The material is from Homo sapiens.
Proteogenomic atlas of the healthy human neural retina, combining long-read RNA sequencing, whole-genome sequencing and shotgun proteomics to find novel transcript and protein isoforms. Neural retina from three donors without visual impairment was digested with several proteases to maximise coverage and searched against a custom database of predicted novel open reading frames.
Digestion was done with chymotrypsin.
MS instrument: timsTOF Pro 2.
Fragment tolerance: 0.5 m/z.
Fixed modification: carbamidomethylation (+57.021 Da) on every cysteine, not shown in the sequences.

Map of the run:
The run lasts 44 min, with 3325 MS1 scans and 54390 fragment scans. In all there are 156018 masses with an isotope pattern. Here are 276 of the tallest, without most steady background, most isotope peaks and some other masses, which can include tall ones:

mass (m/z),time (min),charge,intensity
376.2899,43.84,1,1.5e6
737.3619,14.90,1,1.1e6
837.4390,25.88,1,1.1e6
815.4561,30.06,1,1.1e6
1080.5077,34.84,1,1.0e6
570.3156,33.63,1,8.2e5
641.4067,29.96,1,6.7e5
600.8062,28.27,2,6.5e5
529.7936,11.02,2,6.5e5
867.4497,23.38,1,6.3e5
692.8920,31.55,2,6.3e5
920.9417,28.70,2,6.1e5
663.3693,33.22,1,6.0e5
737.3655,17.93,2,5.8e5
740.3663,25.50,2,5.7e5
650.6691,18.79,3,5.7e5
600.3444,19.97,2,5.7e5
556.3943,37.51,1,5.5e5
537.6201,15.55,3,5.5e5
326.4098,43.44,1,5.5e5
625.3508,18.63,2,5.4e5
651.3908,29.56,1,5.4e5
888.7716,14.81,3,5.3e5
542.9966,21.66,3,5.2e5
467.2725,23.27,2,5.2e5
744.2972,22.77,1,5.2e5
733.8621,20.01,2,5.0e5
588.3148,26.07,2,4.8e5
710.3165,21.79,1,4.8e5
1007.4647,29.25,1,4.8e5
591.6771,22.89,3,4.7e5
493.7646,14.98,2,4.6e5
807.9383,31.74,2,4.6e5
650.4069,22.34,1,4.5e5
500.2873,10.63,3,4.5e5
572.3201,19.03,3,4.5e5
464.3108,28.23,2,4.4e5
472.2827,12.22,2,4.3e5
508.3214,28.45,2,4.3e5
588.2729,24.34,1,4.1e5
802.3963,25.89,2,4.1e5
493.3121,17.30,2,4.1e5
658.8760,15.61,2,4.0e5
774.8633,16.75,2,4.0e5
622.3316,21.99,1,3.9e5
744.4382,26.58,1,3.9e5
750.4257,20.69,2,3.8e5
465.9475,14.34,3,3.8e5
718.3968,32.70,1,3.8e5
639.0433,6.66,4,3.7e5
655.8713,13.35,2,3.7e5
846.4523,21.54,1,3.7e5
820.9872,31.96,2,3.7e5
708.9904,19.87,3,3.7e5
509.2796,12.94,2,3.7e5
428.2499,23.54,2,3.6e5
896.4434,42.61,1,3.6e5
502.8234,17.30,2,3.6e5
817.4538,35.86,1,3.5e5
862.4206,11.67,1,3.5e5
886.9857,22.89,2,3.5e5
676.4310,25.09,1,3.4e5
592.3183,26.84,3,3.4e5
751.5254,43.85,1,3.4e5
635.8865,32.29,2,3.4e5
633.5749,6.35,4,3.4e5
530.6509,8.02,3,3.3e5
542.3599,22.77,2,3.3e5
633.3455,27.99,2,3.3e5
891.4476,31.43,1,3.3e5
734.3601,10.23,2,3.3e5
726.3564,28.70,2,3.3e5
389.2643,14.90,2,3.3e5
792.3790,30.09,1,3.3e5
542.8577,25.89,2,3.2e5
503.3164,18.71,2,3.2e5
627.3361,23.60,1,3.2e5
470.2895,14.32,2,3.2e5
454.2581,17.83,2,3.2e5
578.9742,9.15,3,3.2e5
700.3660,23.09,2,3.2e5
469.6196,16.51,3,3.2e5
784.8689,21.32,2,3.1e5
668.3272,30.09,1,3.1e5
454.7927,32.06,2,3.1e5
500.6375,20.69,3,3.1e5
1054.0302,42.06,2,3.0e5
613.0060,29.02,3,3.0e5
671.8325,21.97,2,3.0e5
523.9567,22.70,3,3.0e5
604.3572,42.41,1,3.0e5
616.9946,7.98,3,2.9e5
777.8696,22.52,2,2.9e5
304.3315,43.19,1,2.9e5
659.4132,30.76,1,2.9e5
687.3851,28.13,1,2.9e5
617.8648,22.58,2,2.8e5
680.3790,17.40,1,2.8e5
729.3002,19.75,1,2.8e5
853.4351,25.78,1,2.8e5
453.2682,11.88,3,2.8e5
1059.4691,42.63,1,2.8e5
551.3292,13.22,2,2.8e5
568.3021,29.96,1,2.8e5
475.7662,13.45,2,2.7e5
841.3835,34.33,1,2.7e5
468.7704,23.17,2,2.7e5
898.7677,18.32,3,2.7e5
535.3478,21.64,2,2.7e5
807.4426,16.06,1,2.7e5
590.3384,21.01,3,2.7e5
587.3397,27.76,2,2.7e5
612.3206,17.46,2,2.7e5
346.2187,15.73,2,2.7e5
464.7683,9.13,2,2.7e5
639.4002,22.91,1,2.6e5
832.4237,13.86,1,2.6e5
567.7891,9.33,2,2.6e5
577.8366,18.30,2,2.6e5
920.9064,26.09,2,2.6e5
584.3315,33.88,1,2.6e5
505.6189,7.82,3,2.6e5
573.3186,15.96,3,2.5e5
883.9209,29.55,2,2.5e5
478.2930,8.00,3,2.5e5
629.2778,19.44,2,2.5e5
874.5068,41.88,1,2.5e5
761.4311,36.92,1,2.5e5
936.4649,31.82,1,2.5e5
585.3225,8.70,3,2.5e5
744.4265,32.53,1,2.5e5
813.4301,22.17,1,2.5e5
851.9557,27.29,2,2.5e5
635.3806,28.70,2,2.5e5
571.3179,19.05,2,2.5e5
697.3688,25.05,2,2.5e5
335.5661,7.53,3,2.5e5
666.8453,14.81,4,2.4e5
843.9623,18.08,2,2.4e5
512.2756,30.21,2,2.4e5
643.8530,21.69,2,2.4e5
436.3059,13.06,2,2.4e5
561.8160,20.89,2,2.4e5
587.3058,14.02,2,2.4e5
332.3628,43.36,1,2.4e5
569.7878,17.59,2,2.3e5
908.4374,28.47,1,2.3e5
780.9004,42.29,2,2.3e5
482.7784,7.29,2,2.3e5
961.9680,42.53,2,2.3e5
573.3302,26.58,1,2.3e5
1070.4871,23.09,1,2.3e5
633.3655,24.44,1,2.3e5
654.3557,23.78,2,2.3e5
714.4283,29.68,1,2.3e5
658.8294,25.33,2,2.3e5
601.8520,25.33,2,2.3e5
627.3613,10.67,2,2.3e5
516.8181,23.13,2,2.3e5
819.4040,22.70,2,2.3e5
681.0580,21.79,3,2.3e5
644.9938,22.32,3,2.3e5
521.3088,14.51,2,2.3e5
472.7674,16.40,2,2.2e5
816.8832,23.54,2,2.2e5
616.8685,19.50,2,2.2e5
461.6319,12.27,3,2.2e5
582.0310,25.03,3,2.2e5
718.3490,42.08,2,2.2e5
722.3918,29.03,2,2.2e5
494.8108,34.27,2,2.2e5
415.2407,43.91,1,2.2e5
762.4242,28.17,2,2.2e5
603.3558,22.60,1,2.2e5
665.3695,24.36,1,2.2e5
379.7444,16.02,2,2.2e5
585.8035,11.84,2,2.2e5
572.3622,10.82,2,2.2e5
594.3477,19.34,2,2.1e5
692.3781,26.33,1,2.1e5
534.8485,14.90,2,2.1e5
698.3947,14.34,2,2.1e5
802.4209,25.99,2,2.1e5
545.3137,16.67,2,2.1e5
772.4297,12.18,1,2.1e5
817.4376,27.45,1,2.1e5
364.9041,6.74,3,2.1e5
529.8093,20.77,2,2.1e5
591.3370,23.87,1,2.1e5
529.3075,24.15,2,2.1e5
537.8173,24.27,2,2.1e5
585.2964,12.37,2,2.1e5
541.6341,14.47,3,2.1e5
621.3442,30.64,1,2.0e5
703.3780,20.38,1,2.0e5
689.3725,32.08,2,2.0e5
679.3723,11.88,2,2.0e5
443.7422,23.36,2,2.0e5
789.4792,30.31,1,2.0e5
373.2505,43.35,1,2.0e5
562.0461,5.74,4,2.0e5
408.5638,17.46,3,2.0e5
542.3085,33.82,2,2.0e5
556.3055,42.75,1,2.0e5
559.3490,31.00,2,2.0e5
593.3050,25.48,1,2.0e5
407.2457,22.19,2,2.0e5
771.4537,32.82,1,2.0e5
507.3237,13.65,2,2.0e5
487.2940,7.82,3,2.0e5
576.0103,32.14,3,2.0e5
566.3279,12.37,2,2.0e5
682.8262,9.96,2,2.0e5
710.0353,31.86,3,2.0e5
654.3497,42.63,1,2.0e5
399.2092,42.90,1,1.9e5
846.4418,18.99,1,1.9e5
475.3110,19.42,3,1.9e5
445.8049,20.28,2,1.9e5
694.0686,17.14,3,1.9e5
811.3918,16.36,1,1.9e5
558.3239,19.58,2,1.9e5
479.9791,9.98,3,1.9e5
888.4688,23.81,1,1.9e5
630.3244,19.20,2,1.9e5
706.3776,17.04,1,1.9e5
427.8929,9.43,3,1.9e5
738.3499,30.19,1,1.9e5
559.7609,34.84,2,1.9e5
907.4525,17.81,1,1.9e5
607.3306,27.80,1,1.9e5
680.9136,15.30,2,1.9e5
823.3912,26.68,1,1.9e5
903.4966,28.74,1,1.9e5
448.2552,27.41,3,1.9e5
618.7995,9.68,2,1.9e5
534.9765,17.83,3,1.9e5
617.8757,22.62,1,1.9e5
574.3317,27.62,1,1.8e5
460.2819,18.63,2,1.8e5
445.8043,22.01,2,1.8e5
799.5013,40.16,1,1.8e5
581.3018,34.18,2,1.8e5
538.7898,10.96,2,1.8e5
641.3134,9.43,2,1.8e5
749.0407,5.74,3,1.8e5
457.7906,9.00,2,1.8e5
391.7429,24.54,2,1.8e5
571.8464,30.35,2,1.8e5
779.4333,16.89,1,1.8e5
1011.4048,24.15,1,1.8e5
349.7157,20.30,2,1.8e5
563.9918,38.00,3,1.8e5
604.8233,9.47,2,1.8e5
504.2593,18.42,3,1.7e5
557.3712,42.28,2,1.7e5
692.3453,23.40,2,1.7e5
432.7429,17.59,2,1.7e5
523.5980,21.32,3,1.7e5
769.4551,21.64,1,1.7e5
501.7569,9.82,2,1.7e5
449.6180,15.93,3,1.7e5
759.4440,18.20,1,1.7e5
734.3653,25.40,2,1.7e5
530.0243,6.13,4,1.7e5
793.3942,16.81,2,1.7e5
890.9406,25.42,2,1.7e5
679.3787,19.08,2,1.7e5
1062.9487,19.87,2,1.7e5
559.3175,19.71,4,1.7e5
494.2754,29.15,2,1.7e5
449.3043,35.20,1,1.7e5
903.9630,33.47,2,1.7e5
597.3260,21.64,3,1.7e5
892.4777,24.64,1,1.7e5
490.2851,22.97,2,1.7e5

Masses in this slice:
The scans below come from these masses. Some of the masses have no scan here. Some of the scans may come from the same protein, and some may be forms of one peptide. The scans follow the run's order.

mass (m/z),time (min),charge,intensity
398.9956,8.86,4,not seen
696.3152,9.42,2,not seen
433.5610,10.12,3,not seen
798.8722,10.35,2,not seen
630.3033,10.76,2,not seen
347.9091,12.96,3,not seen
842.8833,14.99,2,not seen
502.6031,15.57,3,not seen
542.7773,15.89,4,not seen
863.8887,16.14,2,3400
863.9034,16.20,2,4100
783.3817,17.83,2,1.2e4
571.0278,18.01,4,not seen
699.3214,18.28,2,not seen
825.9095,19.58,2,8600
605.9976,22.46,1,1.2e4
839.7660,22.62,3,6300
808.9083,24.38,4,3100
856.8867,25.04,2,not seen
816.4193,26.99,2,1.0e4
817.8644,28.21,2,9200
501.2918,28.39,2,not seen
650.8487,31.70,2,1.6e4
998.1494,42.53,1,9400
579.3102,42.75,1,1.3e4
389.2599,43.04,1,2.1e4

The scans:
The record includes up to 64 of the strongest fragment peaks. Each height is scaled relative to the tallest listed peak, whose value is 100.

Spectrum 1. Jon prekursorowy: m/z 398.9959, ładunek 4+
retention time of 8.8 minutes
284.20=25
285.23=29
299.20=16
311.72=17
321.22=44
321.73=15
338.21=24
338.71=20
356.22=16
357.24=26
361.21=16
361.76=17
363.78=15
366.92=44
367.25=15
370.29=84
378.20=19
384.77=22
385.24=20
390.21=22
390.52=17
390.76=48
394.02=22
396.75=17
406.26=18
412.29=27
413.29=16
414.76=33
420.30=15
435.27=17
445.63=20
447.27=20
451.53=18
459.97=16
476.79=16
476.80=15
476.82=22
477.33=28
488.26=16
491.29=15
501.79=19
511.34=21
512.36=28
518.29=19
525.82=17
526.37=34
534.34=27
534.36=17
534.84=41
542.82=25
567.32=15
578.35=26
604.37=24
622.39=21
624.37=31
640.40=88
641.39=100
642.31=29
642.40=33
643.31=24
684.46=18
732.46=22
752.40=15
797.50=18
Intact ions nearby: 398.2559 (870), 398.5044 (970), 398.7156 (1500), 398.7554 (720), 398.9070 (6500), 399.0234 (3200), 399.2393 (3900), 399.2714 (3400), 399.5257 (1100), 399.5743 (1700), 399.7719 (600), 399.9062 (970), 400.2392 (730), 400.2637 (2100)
Marked peaks: 284.20 y2 +KH, 412.29 y3 +K, 511.34 y4 +V, 640.40 y5 +E, 420.30 y7++ +AK, 476.82 y8++ +I, 534.34 y9++ +D, 526.37 b5, 641.39 b6 +D, 622.39 y5-H2O, 624.37 b6-NH3, 299.20 a3, 642.31 b6 M+1
ID: IRGAKDIAKEVKKH
Chance of being right: 99%

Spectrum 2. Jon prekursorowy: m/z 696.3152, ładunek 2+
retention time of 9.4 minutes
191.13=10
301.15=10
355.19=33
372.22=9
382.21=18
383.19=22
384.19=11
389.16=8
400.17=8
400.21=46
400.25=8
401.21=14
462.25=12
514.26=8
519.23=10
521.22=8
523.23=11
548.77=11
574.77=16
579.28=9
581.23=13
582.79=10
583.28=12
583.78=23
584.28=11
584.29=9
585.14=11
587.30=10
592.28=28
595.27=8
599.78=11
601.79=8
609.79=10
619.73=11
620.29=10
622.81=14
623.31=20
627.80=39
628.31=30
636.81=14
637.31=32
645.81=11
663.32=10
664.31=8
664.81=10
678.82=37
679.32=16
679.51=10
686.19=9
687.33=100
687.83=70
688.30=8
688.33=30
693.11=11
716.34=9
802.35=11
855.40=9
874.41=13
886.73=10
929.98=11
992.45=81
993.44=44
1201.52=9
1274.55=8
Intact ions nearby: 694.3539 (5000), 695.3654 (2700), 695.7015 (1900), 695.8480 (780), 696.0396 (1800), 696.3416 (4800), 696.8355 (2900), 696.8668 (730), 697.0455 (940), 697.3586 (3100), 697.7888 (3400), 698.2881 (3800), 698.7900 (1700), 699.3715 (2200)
Marked peaks: 191.13 y2 +AT, 992.45 y10, 574.77 y12++ +GV, 301.15 b3 +QDG, 400.21 b4 +V, 855.40 b8, 1201.52 b12, 462.25 y5-H2O, 519.23 y6-H2O, 382.21 b4-H2O, 383.19 b4-NH3, 372.22 a4, 687.33 p-H2O++, 993.44 y10 M+1
ID: QDGVPKTEGDSSAT
Chance of being right: 99%

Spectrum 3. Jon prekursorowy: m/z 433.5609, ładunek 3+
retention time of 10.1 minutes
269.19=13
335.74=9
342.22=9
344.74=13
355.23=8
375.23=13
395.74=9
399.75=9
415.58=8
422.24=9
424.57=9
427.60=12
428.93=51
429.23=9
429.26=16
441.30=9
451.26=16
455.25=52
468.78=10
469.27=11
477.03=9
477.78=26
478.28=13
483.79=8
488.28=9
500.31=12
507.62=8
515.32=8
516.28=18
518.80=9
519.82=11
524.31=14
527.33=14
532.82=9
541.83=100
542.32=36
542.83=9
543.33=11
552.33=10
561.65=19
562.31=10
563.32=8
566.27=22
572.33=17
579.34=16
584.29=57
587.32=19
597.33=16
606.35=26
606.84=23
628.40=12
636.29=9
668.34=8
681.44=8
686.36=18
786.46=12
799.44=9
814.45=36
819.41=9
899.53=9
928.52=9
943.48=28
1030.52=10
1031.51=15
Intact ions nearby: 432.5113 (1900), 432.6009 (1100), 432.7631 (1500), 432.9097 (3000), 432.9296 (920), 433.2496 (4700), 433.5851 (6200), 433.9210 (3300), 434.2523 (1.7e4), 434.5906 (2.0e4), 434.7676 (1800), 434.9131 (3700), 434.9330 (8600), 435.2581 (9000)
Marked peaks: 269.19 y2 +LH, 455.25 y4 +GE, 584.29 y5 +E, 399.75 y7++ +TL, 477.78 y8++ +R, 541.83 y9++ +K, 606.35 y10++ +E, 451.26 b8++, 1030.52 b9 +E, 572.33 b10++ +L
ID: SEKRTLEGELH
Chance of being right: 99%

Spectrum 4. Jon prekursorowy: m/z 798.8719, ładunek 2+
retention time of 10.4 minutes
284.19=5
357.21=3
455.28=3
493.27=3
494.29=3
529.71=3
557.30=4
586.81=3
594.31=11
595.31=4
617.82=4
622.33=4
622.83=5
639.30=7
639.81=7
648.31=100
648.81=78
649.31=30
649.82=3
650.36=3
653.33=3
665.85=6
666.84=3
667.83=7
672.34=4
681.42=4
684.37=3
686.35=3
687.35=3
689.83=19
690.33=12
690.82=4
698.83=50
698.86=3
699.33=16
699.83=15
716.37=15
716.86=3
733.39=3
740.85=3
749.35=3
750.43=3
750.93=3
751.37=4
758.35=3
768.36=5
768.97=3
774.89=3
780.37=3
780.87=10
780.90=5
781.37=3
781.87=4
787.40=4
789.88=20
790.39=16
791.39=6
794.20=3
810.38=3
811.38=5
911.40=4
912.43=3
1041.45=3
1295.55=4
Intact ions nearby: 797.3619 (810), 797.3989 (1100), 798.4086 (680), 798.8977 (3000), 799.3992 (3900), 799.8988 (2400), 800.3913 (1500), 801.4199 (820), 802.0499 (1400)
Marked peaks: 493.27 y4, 594.31 y5 +T, 810.38 y7 +SE, 911.40 y8 +T, 1295.55 y12, 648.31 y12++, 698.83 y13++ +T, 557.30 b6, 686.35 b7 +E, 787.40 b8 +T, 716.37 b14++, 689.83 y13-H2O++, 284.19 b3-H2O, 789.88 p-H2O++, 595.31 y5 M+1
ID: VTTPGTETSETQKAM(+15.99)
Chance of being right: 99%

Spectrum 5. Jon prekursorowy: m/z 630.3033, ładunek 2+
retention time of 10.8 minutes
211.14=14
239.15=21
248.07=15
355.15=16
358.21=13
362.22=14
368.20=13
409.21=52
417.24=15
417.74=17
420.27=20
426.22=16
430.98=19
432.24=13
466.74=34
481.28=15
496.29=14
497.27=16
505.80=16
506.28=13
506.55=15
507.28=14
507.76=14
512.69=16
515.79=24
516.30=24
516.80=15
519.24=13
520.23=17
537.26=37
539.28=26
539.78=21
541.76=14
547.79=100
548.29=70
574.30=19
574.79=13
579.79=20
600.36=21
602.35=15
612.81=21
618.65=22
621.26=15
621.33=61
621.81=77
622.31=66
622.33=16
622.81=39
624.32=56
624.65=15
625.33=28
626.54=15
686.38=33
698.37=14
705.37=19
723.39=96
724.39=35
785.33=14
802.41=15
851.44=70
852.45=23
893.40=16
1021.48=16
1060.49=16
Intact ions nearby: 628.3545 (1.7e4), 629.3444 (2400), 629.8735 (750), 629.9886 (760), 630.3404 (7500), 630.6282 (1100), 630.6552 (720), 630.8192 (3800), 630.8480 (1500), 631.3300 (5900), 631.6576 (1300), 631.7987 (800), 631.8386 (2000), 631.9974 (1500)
Marked peaks: 409.21 y3 +QDF, 537.26 y4 +Q, 893.40 y7 +EQV, 1021.48 y8 +K, 579.79 y9++ +H, 239.15 b2 +TH, 496.29 b4 +KE, 624.32 b5 +Q, 723.39 b6 +V, 851.44 b7 +Q, 547.79 b9++ +QD, 519.24 y4-H2O, 520.23 y4-NH3, 705.37 b6-H2O, 211.14 a2, 621.33 p-H2O++, 724.39 b6 M+1, 852.45 b7 M+1
ID: THKEQVQQDF
Chance of being right: 99%

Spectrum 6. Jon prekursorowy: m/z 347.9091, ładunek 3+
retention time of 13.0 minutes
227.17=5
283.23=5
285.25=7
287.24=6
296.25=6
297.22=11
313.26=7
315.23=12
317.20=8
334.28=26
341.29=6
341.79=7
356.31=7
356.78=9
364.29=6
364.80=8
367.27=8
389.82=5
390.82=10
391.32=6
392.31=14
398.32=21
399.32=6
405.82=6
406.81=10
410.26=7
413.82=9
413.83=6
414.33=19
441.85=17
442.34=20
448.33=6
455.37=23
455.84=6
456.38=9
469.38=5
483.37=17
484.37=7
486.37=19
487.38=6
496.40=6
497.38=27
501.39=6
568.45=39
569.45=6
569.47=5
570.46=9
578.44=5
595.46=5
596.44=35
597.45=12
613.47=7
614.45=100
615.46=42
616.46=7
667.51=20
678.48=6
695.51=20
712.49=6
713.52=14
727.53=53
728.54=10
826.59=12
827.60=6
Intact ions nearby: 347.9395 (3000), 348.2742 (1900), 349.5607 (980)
Marked peaks: 486.37 y4, 614.45 y5 +K, 727.53 y6 +I, 364.29 y6++, 826.59 y7 +V, 413.82 y7++, 315.23 b3 +SKV, 712.49 b6 +IKR, 356.78 b6++, 455.84 b8++ +VV, 297.22 b3-H2O, 410.26 b4-H2O, 695.51 b6-NH3, 287.24 a3, 487.38 y4 M+1, 615.46 y5 M+1, 728.54 y6 M+1, 827.60 y7 M+1
ID: SKVIKRVVL
Chance of being right: 99%

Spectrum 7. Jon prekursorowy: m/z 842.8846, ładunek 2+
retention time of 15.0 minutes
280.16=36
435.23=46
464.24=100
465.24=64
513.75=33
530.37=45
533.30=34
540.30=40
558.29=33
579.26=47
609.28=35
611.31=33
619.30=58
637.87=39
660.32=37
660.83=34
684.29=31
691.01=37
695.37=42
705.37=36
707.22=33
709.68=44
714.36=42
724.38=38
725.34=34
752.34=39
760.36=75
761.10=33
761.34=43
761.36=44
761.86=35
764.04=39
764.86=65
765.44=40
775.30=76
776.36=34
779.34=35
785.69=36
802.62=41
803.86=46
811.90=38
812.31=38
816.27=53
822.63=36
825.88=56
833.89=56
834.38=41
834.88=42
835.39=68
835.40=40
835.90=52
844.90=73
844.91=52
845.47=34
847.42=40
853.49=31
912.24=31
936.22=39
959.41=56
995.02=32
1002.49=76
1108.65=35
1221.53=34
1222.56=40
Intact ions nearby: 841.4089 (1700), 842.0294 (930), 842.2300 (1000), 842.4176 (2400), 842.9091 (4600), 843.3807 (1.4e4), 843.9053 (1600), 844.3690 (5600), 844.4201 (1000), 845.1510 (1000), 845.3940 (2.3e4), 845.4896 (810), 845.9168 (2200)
Marked peaks: 280.16 y2 +NF, 464.24 y4 +PS, 579.26 y5 +D, 779.34 y7 +EA, 1221.53 b12, 833.89 p-H2O++
ID: TSATTTTNKEADPSNF
Chance of being right: 90%

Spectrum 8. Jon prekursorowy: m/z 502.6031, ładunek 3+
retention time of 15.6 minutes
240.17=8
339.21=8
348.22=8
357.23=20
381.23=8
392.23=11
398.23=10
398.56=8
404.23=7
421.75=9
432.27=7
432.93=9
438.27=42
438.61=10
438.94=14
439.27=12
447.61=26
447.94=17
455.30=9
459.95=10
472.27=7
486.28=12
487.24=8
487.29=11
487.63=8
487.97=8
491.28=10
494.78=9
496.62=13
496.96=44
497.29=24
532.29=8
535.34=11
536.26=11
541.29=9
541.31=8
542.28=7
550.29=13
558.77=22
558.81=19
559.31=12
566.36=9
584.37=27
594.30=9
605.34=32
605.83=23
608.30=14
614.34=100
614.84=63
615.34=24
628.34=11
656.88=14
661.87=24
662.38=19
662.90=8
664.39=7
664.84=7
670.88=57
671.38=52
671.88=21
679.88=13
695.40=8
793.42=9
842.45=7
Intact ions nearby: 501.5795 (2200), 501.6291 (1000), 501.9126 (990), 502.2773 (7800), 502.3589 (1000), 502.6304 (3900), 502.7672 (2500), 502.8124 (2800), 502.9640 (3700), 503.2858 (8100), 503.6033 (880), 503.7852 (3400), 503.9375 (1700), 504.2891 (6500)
Marked peaks: 535.34 y4, 664.39 y5 +E, 793.42 y6 +E, 584.37 b5, 842.45 b7 +EE, 421.75 b7++, 486.28 b8++ +E, 550.29 b9++ +Q, 614.34 b10++ +K, 670.88 b11++ +I, 339.21 b3-H2O, 438.27 b4-H2O, 348.22 b6-H2O++, 605.34 b10-H2O++, 357.23 b3 or b6++, 566.36 b5-H2O or y9-H2O++, 496.96 p-H2O+++
ID: EARVKEEEQKIF
Chance of being right: 99%

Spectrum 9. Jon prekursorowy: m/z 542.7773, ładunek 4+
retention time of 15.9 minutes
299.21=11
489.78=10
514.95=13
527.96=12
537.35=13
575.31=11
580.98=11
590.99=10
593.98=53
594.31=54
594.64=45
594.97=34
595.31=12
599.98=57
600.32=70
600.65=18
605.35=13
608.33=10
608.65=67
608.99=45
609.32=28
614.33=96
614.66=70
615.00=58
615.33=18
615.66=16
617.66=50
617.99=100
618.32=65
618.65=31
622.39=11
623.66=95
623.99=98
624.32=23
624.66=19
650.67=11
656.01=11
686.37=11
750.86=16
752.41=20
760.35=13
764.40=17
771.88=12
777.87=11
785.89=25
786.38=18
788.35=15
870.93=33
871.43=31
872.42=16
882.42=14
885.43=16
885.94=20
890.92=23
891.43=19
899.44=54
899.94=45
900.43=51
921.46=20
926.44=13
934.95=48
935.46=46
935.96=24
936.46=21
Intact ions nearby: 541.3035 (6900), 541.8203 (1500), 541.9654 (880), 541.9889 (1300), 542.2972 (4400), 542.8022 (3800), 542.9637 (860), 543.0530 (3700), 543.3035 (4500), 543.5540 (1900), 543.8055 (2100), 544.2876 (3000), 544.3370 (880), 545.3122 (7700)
Marked peaks: 614.33 y7, 608.65 y12++, 623.66 b6
ID: QGIPRAESGGKGERMADGAPLA
Chance of being right: 90%

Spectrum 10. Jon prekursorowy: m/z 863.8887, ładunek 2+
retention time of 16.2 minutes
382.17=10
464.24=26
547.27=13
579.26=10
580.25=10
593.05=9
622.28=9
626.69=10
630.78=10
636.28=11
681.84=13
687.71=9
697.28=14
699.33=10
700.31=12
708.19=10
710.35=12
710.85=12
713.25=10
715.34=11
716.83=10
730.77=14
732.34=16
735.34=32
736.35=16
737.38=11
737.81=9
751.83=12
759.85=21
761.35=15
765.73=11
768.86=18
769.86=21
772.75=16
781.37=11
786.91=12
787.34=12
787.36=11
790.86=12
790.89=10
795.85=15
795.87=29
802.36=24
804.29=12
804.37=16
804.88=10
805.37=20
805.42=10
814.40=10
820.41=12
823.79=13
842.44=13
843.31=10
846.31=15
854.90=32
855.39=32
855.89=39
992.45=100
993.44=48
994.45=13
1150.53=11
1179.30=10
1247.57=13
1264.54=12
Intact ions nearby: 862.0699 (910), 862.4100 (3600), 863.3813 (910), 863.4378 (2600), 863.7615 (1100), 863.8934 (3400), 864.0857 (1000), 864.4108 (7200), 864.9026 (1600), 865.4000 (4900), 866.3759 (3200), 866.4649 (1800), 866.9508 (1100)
Relative to scan 2, the neutral mass is about 335.15 Da heavier. Shared peaks include scan 2's y10. Moved by the same mass: that scan's b3 to 636.28 (b6 here), b4 to 735.34 (b7 here).
Marked peaks: 992.45 y10, 769.86 y15++, 820.41 y16++ +T, 464.24 b4, 579.26 b5 +D, 636.28 b6 +G, 735.34 b7 +V, 1247.57 b12, 814.40 b8-H2O, 854.90 p-H2O++, 736.35 b7 M+1, 993.44 y10 M+1
ID: STFQDGVPKTEGDSSAT
Chance of being right: 99%

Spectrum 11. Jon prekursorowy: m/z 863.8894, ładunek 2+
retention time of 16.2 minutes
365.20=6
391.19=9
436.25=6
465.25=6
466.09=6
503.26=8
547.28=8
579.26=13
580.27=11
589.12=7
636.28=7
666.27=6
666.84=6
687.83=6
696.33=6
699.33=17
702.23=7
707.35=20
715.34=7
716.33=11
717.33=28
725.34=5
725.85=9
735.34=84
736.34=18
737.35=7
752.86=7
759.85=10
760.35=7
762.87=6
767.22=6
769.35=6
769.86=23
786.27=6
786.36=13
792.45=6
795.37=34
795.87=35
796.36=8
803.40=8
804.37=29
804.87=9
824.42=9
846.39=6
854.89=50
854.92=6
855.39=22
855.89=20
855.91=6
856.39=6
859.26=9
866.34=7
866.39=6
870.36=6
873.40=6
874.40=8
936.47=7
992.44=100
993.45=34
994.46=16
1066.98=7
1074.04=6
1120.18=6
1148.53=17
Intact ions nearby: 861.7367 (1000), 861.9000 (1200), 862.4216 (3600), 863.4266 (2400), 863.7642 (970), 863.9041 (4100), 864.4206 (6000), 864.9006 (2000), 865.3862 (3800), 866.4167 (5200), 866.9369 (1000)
The same precursor as scan 10 and at about the same time. Recurring here: scan 10's b5, b6, b7, y10 and y15++.
Marked peaks: 365.20 y4, 666.27 y7 +EGD, 767.22 y8 +T, 992.44 y10 +PK, 1148.53 y12 +GV, 696.33 y14++ +QD, 769.86 y15++ +F, 579.26 b5, 636.28 b6 +G, 735.34 b7 +V, 717.33 b7-H2O, 436.25 a4, 707.35 a7, 804.37 b16++ or a8, 854.89 p-H2O++, 736.34 b7 M+1, 993.45 y10 M+1
ID: STFQDGVPKTEGDSSAT
Chance of being right: 99%

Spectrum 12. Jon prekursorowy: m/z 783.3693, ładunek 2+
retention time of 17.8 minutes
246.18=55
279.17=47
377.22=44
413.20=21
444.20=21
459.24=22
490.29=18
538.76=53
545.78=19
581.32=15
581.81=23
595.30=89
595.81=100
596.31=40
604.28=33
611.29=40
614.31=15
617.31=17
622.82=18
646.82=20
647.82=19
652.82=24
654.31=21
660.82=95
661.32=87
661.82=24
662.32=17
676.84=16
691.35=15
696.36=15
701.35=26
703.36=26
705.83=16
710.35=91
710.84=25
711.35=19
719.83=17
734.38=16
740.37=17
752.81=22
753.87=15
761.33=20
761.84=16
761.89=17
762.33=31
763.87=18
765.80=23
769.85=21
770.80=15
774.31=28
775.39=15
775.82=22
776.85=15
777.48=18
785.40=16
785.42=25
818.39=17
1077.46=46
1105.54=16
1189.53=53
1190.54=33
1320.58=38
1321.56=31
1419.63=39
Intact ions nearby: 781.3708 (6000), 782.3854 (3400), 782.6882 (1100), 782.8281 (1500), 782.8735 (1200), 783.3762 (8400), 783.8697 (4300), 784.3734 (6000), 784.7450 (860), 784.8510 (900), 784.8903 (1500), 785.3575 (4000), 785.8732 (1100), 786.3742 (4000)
Marked peaks: 377.22 y3 +MVQ, 490.29 y4 +I, 646.82 y11++, 818.39 b8, 538.76 b10++ +EE, 1189.53 b11 +I, 595.30 b11++, 1320.58 b12 +M, 660.82 b12++, 1419.63 b13 +V, 710.35 b13++, 246.18 y2 or a3, 774.31 p-H2O++, 1190.54 b11 M+1, 1321.56 b12 M+1
ID: VSSEGTEKEEIMVQ
Chance of being right: 99%

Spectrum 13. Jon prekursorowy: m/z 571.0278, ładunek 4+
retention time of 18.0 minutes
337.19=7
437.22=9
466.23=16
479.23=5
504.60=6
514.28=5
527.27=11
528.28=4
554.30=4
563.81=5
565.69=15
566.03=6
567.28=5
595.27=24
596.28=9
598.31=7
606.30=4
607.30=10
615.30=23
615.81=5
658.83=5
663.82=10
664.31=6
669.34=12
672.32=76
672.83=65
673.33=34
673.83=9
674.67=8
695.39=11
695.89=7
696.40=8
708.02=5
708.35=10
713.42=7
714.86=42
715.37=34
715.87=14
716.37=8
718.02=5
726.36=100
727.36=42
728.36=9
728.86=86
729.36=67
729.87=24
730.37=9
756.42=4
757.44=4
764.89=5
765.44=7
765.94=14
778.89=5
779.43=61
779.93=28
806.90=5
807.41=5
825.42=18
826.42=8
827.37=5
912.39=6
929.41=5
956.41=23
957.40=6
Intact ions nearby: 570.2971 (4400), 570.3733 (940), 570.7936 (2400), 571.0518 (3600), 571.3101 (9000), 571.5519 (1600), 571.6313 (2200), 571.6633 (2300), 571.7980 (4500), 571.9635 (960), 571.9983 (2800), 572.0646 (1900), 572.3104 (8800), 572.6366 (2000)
Marked peaks: 527.27 y4, 598.31 y5 +A, 669.34 y6 +A, 726.36 y7 +G, 825.42 y8 +V, 615.30 b11++, 728.86 b13++ +NL, 806.90 b15++ +VG, 708.35 y7-H2O, 715.37 a7, 672.32 b6 or b12++, 528.28 y4 M+1, 727.36 y7 M+1, 826.42 y8 M+1
ID: DNARQSAERNSNLVGAAHEEL
Chance of being right: 99%

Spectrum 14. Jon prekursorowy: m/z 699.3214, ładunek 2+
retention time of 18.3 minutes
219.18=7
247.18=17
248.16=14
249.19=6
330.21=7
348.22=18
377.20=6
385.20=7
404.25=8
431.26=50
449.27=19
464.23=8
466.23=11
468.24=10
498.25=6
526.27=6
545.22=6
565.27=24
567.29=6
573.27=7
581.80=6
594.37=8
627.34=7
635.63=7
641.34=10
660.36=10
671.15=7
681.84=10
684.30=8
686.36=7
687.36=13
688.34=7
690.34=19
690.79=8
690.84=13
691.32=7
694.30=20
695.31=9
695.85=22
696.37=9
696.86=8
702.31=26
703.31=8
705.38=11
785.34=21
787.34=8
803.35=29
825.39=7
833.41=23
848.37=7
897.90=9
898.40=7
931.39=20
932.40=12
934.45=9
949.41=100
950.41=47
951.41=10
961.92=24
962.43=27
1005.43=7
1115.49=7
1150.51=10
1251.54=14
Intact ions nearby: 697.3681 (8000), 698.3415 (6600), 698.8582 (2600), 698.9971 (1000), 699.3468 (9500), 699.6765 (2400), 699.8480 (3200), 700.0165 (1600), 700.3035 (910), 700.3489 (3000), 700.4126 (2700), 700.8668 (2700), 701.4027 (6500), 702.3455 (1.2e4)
Marked peaks: 248.16 y2 +TQ, 377.20 y3 +E, 464.23 y4 +S, 565.27 y5 +T, 694.30 y6 +E, 949.41 y9 +PGT, 247.18 b2 +FV, 348.22 b3 +T, 449.27 b4 +T, 833.41 b8, 934.45 b9 +T, 1150.51 b11 +SE, 1251.54 b12 +T, 931.39 y9-H2O, 330.21 b3-H2O, 431.26 b4-H2O, 686.36 b7-H2O, 219.18 a2, 690.34 p-H2O++, 695.31 y6 M+1, 950.41 y9 M+1
ID: FVTTPGTETSETQ
Chance of being right: 99%

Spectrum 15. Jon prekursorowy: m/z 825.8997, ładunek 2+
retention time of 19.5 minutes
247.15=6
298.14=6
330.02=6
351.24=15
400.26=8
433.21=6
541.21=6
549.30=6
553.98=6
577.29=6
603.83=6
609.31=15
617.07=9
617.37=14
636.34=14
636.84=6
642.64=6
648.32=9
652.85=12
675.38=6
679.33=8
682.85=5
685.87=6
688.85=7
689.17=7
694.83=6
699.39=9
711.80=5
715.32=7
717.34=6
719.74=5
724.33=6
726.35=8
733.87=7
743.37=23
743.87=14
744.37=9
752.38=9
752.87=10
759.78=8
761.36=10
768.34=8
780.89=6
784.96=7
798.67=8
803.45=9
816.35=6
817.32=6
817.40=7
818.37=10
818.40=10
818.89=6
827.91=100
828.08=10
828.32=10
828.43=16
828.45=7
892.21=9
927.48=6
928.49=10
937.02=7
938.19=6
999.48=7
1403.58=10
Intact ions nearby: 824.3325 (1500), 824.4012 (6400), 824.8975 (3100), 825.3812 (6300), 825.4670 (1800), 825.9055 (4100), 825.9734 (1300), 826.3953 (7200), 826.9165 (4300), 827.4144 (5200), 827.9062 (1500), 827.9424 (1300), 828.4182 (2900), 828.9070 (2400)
Marked peaks: 351.24 y3 +GKF, 609.31 y5 +EE, 724.33 y6 +D, 541.21 y9++ +EEV, 400.26 b4, 699.39 b7 +AVE, 828.43 b8 +E, 927.48 b9 +V, 679.33 b13++, 743.37 b14++ +K, 617.37 y11-H2O++
ID: SGRVAVEEVDEEGKF
Chance of being right: 99%

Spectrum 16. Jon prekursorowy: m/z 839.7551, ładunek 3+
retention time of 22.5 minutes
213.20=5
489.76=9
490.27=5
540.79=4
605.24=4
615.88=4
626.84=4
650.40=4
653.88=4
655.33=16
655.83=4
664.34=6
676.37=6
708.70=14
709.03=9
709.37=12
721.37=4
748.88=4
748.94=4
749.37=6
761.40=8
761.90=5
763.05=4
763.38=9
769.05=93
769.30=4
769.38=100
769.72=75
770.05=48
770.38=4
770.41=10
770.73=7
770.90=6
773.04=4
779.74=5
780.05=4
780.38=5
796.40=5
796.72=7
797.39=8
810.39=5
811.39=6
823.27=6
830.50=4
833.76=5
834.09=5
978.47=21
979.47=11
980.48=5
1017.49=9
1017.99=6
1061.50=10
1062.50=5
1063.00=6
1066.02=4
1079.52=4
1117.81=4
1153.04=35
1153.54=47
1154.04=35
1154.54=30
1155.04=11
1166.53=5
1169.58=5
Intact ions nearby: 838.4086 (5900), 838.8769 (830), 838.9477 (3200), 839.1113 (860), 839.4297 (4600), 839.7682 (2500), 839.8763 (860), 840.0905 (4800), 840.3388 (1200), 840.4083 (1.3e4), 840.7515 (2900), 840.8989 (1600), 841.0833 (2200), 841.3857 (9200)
Marked peaks: 810.39 y6, 978.47 y8 +PA, 489.76 y8++, 1079.52 y9 +T, 1166.53 y10 +S, 1017.49 y18++, 1153.54 y21++ +PSS, 769.38 y21+++, 213.20 b2 +IV, 796.40 b8, 626.84 b12++, 676.37 b13++ +V, 664.34 y5-NH3, 650.40 b7-H2O, 761.40 b15-H2O++, 763.38 y21-H2O+++ or y21-NH3+++, 1061.50 y9-H2O or y19++, 979.47 y8 M+1
ID: IVPSSPSKTPEEVSTPAEEEKLY
Chance of being right: 90%

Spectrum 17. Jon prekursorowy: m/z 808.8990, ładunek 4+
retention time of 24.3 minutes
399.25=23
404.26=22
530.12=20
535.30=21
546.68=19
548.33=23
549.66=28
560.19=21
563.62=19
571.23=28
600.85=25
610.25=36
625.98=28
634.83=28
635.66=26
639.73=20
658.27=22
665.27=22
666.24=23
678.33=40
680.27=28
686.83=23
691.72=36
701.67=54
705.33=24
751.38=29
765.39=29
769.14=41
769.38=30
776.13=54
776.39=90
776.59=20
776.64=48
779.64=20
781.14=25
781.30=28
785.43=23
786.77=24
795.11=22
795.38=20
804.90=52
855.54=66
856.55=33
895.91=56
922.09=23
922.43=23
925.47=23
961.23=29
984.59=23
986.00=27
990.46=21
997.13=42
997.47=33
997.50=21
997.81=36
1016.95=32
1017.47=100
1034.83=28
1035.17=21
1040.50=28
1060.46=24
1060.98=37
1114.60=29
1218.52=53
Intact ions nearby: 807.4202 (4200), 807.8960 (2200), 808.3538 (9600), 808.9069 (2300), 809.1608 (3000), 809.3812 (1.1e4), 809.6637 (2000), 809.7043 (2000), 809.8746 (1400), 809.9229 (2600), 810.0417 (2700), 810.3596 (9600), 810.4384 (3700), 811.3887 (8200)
Marked peaks: 855.54 y8, 984.59 y9 +E, 600.85 y11++ +SE, 786.77 y14++ +ELE, 610.25 b10++, 895.91 b15++, 1017.47 b17++ +LE, 678.33 b17+++, 1060.98 b18++ +S, 1218.52 b21++ +EEG, 997.13 b26+++, 856.55 y8 M+1
ID: TETETESRERAEELELESEEGATRPKIL
Chance of being right: 99%

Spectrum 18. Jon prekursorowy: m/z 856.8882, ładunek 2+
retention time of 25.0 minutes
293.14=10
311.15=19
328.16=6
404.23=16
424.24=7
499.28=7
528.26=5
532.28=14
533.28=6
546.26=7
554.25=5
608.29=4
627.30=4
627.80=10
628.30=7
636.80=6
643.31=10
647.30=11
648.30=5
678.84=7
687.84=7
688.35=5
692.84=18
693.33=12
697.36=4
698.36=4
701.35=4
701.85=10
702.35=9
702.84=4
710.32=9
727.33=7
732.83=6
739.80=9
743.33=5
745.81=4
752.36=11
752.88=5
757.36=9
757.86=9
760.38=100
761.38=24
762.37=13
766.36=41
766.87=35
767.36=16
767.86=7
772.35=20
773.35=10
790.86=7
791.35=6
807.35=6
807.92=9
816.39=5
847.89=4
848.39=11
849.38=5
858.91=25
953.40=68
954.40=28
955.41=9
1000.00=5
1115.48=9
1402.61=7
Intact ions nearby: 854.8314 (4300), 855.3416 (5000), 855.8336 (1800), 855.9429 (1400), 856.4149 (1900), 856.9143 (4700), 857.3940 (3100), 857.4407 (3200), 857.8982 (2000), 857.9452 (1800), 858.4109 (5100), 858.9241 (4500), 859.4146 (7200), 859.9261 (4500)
Marked peaks: 311.15 y2 +EY, 424.24 y3 +L, 727.33 y6 +ESS, 953.40 y8 +PE, 404.23 b4, 532.28 b5 +Q, 647.30 b6 +D, 760.38 b7 +L, 1115.48 b10 +PEE, 1402.61 b13 +SSL, 701.85 b13++, 766.36 b14++ +E, 293.14 y2-H2O, 710.32 y6-NH3, 743.33 b7-NH3, 847.89 p-H2O++, 533.28 b5 M+1, 648.30 b6 M+1, 761.38 b7 M+1, 954.40 y8 M+1
ID: SGKMQDLPEESSLEY
Chance of being right: 99%

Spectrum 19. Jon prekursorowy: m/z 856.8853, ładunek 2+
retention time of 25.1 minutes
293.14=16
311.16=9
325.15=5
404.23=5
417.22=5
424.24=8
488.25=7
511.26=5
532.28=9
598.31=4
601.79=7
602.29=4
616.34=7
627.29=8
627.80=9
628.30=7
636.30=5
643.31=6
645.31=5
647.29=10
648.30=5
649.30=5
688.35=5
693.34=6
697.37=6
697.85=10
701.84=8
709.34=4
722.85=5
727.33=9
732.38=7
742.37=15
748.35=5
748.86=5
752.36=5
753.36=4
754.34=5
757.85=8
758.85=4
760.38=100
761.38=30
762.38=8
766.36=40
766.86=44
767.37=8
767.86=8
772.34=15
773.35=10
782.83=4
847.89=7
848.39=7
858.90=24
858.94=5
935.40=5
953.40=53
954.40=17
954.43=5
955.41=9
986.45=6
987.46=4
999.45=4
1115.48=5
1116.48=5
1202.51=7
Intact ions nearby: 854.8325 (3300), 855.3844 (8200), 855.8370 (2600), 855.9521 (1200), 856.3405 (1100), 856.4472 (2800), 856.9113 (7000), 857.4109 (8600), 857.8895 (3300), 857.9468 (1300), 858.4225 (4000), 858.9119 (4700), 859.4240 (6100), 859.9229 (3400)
The same precursor as scan 18 and at about the same time. Recurring here: that scan's b6, b7, b10, b14++, y2, y3, y6 and y8.
Marked peaks: 311.16 y2 +EY, 424.24 y3 +L, 511.26 y4 +S, 598.31 y5 +S, 727.33 y6 +E, 953.40 y8 +PE, 404.23 b4, 532.28 b5 +Q, 647.29 b6 +D, 760.38 b7 +L, 986.45 b9 +PE, 1115.48 b10 +E, 1202.51 b11 +S, 766.36 b14++ +SLE, 293.14 y2-H2O, 709.34 y6-H2O, 935.40 y8-H2O, 742.37 b7-H2O, 732.38 a7, 847.89 p-H2O++, 648.30 b6 M+1, 761.38 b7 M+1, 954.40 y8 M+1, 987.46 b9 M+1
ID: SGKMQDLPEESSLEY
Chance of being right: 99%

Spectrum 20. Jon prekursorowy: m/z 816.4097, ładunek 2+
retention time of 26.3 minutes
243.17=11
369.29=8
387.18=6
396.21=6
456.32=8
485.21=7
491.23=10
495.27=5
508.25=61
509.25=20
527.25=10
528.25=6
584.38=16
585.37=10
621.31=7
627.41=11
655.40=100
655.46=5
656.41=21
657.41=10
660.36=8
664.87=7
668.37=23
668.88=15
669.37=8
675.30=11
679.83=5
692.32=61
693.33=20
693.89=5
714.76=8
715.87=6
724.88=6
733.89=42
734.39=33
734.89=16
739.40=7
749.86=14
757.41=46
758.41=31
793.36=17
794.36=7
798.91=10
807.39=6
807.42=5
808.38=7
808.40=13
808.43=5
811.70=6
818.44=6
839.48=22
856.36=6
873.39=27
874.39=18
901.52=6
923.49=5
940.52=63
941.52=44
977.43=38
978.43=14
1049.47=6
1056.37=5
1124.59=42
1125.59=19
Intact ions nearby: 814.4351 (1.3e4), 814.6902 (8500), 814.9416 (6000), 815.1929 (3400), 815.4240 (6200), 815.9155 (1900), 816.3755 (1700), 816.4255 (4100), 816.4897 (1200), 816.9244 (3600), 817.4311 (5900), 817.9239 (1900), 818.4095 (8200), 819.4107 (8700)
Marked peaks: 508.25 y4, 692.32 y6 +PS, 793.36 y7 +T, 977.43 y9 +PS, 369.29 b3 +RIV, 456.32 b4 +S, 584.38 b5 +Q, 655.40 b6 +A, 839.48 b8 +PS, 940.52 b9 +T, 1124.59 b11 +PS, 668.37 b13++ +PN, 733.89 b14++ +M, 491.23 y4-NH3, 675.30 y6-NH3, 923.49 b9-NH3, 627.41 a6, 807.39 p-H2O++, 509.25 y4 M+1, 693.33 y6 M+1, 794.36 y7 M+1, 941.52 b9 M+1, 978.43 y9 M+1, 1125.59 b11 M+1
ID: RIVSQAPSTPSPNMF
Chance of being right: 99%

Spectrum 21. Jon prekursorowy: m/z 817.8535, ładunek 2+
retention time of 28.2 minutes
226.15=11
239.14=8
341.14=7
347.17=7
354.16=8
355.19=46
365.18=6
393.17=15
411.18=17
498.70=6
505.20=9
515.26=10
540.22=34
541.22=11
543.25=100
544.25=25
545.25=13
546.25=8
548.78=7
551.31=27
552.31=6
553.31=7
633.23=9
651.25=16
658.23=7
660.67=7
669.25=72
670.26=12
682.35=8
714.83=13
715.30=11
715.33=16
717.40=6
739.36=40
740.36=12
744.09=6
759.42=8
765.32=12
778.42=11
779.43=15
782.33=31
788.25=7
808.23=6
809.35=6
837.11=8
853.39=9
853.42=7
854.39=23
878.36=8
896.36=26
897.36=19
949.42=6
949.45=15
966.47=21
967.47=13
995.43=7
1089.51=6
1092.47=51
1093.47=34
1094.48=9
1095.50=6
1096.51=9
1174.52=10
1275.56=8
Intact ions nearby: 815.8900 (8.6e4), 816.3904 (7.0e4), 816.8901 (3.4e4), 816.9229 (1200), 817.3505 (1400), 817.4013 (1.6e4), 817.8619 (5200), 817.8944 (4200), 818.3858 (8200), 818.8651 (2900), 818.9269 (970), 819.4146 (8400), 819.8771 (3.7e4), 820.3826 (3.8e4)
Marked peaks: 239.14 y2 +GY, 354.16 y3 +D, 411.18 y4 +G, 540.22 y5 +E, 669.25 y6 +E, 782.33 y7 +I, 896.36 y8 +N, 995.43 y9 +V, 1092.47 y10 +P, 543.25 b5, 739.36 b7 +PV, 853.39 b8 +N, 966.47 b9 +I, 1095.50 b10 +E, 393.17 y4-H2O, 651.25 y6-H2O, 878.36 y8-H2O, 949.45 b9-NH3, 515.26 a5, 541.22 y5 M+1, 544.25 b5 M+1, 670.26 y6 M+1, 740.36 b7 M+1, 897.36 y8 M+1, 967.47 b9 M+1, 1093.47 y10 M+1
ID: GMPQEPVNIEEGDGY
Chance of being right: 99%

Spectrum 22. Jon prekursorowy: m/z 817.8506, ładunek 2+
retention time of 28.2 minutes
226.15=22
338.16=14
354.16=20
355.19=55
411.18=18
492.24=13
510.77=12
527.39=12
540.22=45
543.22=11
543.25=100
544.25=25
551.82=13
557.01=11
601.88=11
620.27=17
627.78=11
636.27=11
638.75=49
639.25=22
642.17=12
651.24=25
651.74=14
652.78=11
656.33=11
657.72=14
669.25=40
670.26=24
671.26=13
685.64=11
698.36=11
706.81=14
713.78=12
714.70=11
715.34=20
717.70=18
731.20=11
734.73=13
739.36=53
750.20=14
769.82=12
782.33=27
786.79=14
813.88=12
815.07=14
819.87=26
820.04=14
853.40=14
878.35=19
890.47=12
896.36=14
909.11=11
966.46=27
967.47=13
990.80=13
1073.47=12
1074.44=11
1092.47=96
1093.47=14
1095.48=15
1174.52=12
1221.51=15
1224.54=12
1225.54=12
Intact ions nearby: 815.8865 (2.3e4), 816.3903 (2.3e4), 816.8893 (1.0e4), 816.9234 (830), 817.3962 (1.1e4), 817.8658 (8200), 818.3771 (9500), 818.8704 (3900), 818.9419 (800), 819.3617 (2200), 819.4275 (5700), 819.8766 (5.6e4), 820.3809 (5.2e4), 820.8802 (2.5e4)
Same precursor as scan 21 and at about the same time. The peaks in common include that scan's b10, y3, y4, y5, y6, y7, y8 and y10.
Marked peaks: 354.16 y3 +DGY, 411.18 y4 +G, 540.22 y5 +E, 669.25 y6 +E, 782.33 y7 +I, 896.36 y8 +N, 1092.47 y10 +PV, 1221.51 y11 +E, 543.25 b5, 739.36 b7 +PV, 853.40 b8 +N, 966.46 b9 +I, 1095.48 b10 +E, 1224.54 b11 +E, 651.24 y6-H2O, 878.35 y8-H2O, 544.25 b5 M+1, 967.47 b9 M+1, 1093.47 y10 M+1
ID: GMPQEPVNIEEGDGY
Chance of being right: 99%

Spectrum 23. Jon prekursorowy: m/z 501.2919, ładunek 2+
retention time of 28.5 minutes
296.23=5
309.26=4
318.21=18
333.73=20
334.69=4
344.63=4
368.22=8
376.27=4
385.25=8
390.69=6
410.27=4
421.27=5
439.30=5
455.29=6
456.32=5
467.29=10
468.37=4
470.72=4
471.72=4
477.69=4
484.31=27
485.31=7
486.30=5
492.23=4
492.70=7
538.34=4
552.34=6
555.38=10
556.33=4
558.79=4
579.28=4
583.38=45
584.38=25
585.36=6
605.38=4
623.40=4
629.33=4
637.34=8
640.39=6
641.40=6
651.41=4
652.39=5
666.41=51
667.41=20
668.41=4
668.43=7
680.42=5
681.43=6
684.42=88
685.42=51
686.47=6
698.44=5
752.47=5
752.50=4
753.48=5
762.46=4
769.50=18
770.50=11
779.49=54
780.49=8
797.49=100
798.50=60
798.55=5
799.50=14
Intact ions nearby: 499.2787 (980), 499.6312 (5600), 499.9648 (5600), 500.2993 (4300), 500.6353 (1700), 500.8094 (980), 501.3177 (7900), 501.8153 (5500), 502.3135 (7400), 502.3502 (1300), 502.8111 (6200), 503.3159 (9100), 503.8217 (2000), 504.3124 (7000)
Marked peaks: 318.21 y2 +IW, 385.25 b4, 484.31 b5 +V, 583.38 b6 +V, 684.42 b7 +T, 797.49 b8 +I, 368.22 b4-NH3, 467.29 b5-NH3, 666.41 b7-H2O, 779.49 b8-H2O, 555.38 a6, 769.50 a8, 468.37 b5-NH3 M+1, 485.31 b5 M+1, 685.42 b7 M+1, 798.50 b8 M+1
ID: KAGQVVTIW
Chance of being right: 90%

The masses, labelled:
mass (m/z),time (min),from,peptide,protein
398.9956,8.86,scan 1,IRGAKDIAKEVKKH,SV2A
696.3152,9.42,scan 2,QDGVPKTEGDSSAT,ANK2
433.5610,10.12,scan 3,SEKRTLEGELH,LMNA
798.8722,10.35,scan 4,VTTPGTETSETQKAM(+15.99),ANK2
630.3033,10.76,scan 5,THKEQVQQDF,ANK2
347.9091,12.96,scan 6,SKVIKRVVL,ANK2
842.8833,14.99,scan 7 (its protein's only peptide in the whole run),TSATTTTNKEADPSNF,EPS15 (rests on one peptide)
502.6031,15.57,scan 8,EARVKEEEQKIF,ANK2
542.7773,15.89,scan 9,QGIPRAESGGKGERMADGAPLA,SV2A
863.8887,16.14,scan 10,STFQDGVPKTEGDSSAT,ANK2
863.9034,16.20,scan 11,STFQDGVPKTEGDSSAT,ANK2
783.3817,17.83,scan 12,VSSEGTEKEEIMVQ,ANK2
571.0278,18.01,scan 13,DNARQSAERNSNLVGAAHEEL,LMNA
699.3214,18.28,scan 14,FVTTPGTETSETQ,ANK2
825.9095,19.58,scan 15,SGRVAVEEVDEEGKF,LMNA
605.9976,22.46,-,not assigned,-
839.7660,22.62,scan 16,IVPSSPSKTPEEVSTPAEEEKLY,ANK2
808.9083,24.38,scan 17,TETETESRERAEELELESEEGATRPKIL,ANK2
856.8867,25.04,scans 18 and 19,SGKMQDLPEESSLEY,ANK2
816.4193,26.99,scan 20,RIVSQAPSTPSPNMF,CDH2
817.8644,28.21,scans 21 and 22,GMPQEPVNIEEGDGY,ANK2
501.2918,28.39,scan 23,KAGQVVTIW,LMNA
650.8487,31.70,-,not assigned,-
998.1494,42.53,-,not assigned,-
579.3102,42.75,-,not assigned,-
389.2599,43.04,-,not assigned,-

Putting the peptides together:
- Scans 1 and 9: 2 peptides of Synaptic vesicle glycoprotein 2A (SV2A, Q7L0J3). These scans cover residues 12-25 and 99-120 of its 742 residues.
- Scans 2, 4, 5, 6, 8, 10, 11, 12, 14, 16, 17, 18, 19, 21 and 22: 12 peptides of Ankyrin-2 (ANK2, Q01484). These scans cover residues 3056-3067, 3411-3438, 3722-3738, 3744-3768, 3773-3811 and 3908-3945 of its 3957 residues.
- Scans 3, 13, 15 and 23: 4 peptides of Prelamin-A/C (LMNA, P02545). These scans cover residues 153-163, 272-292, 437-451 and 490-498 of its 664 residues.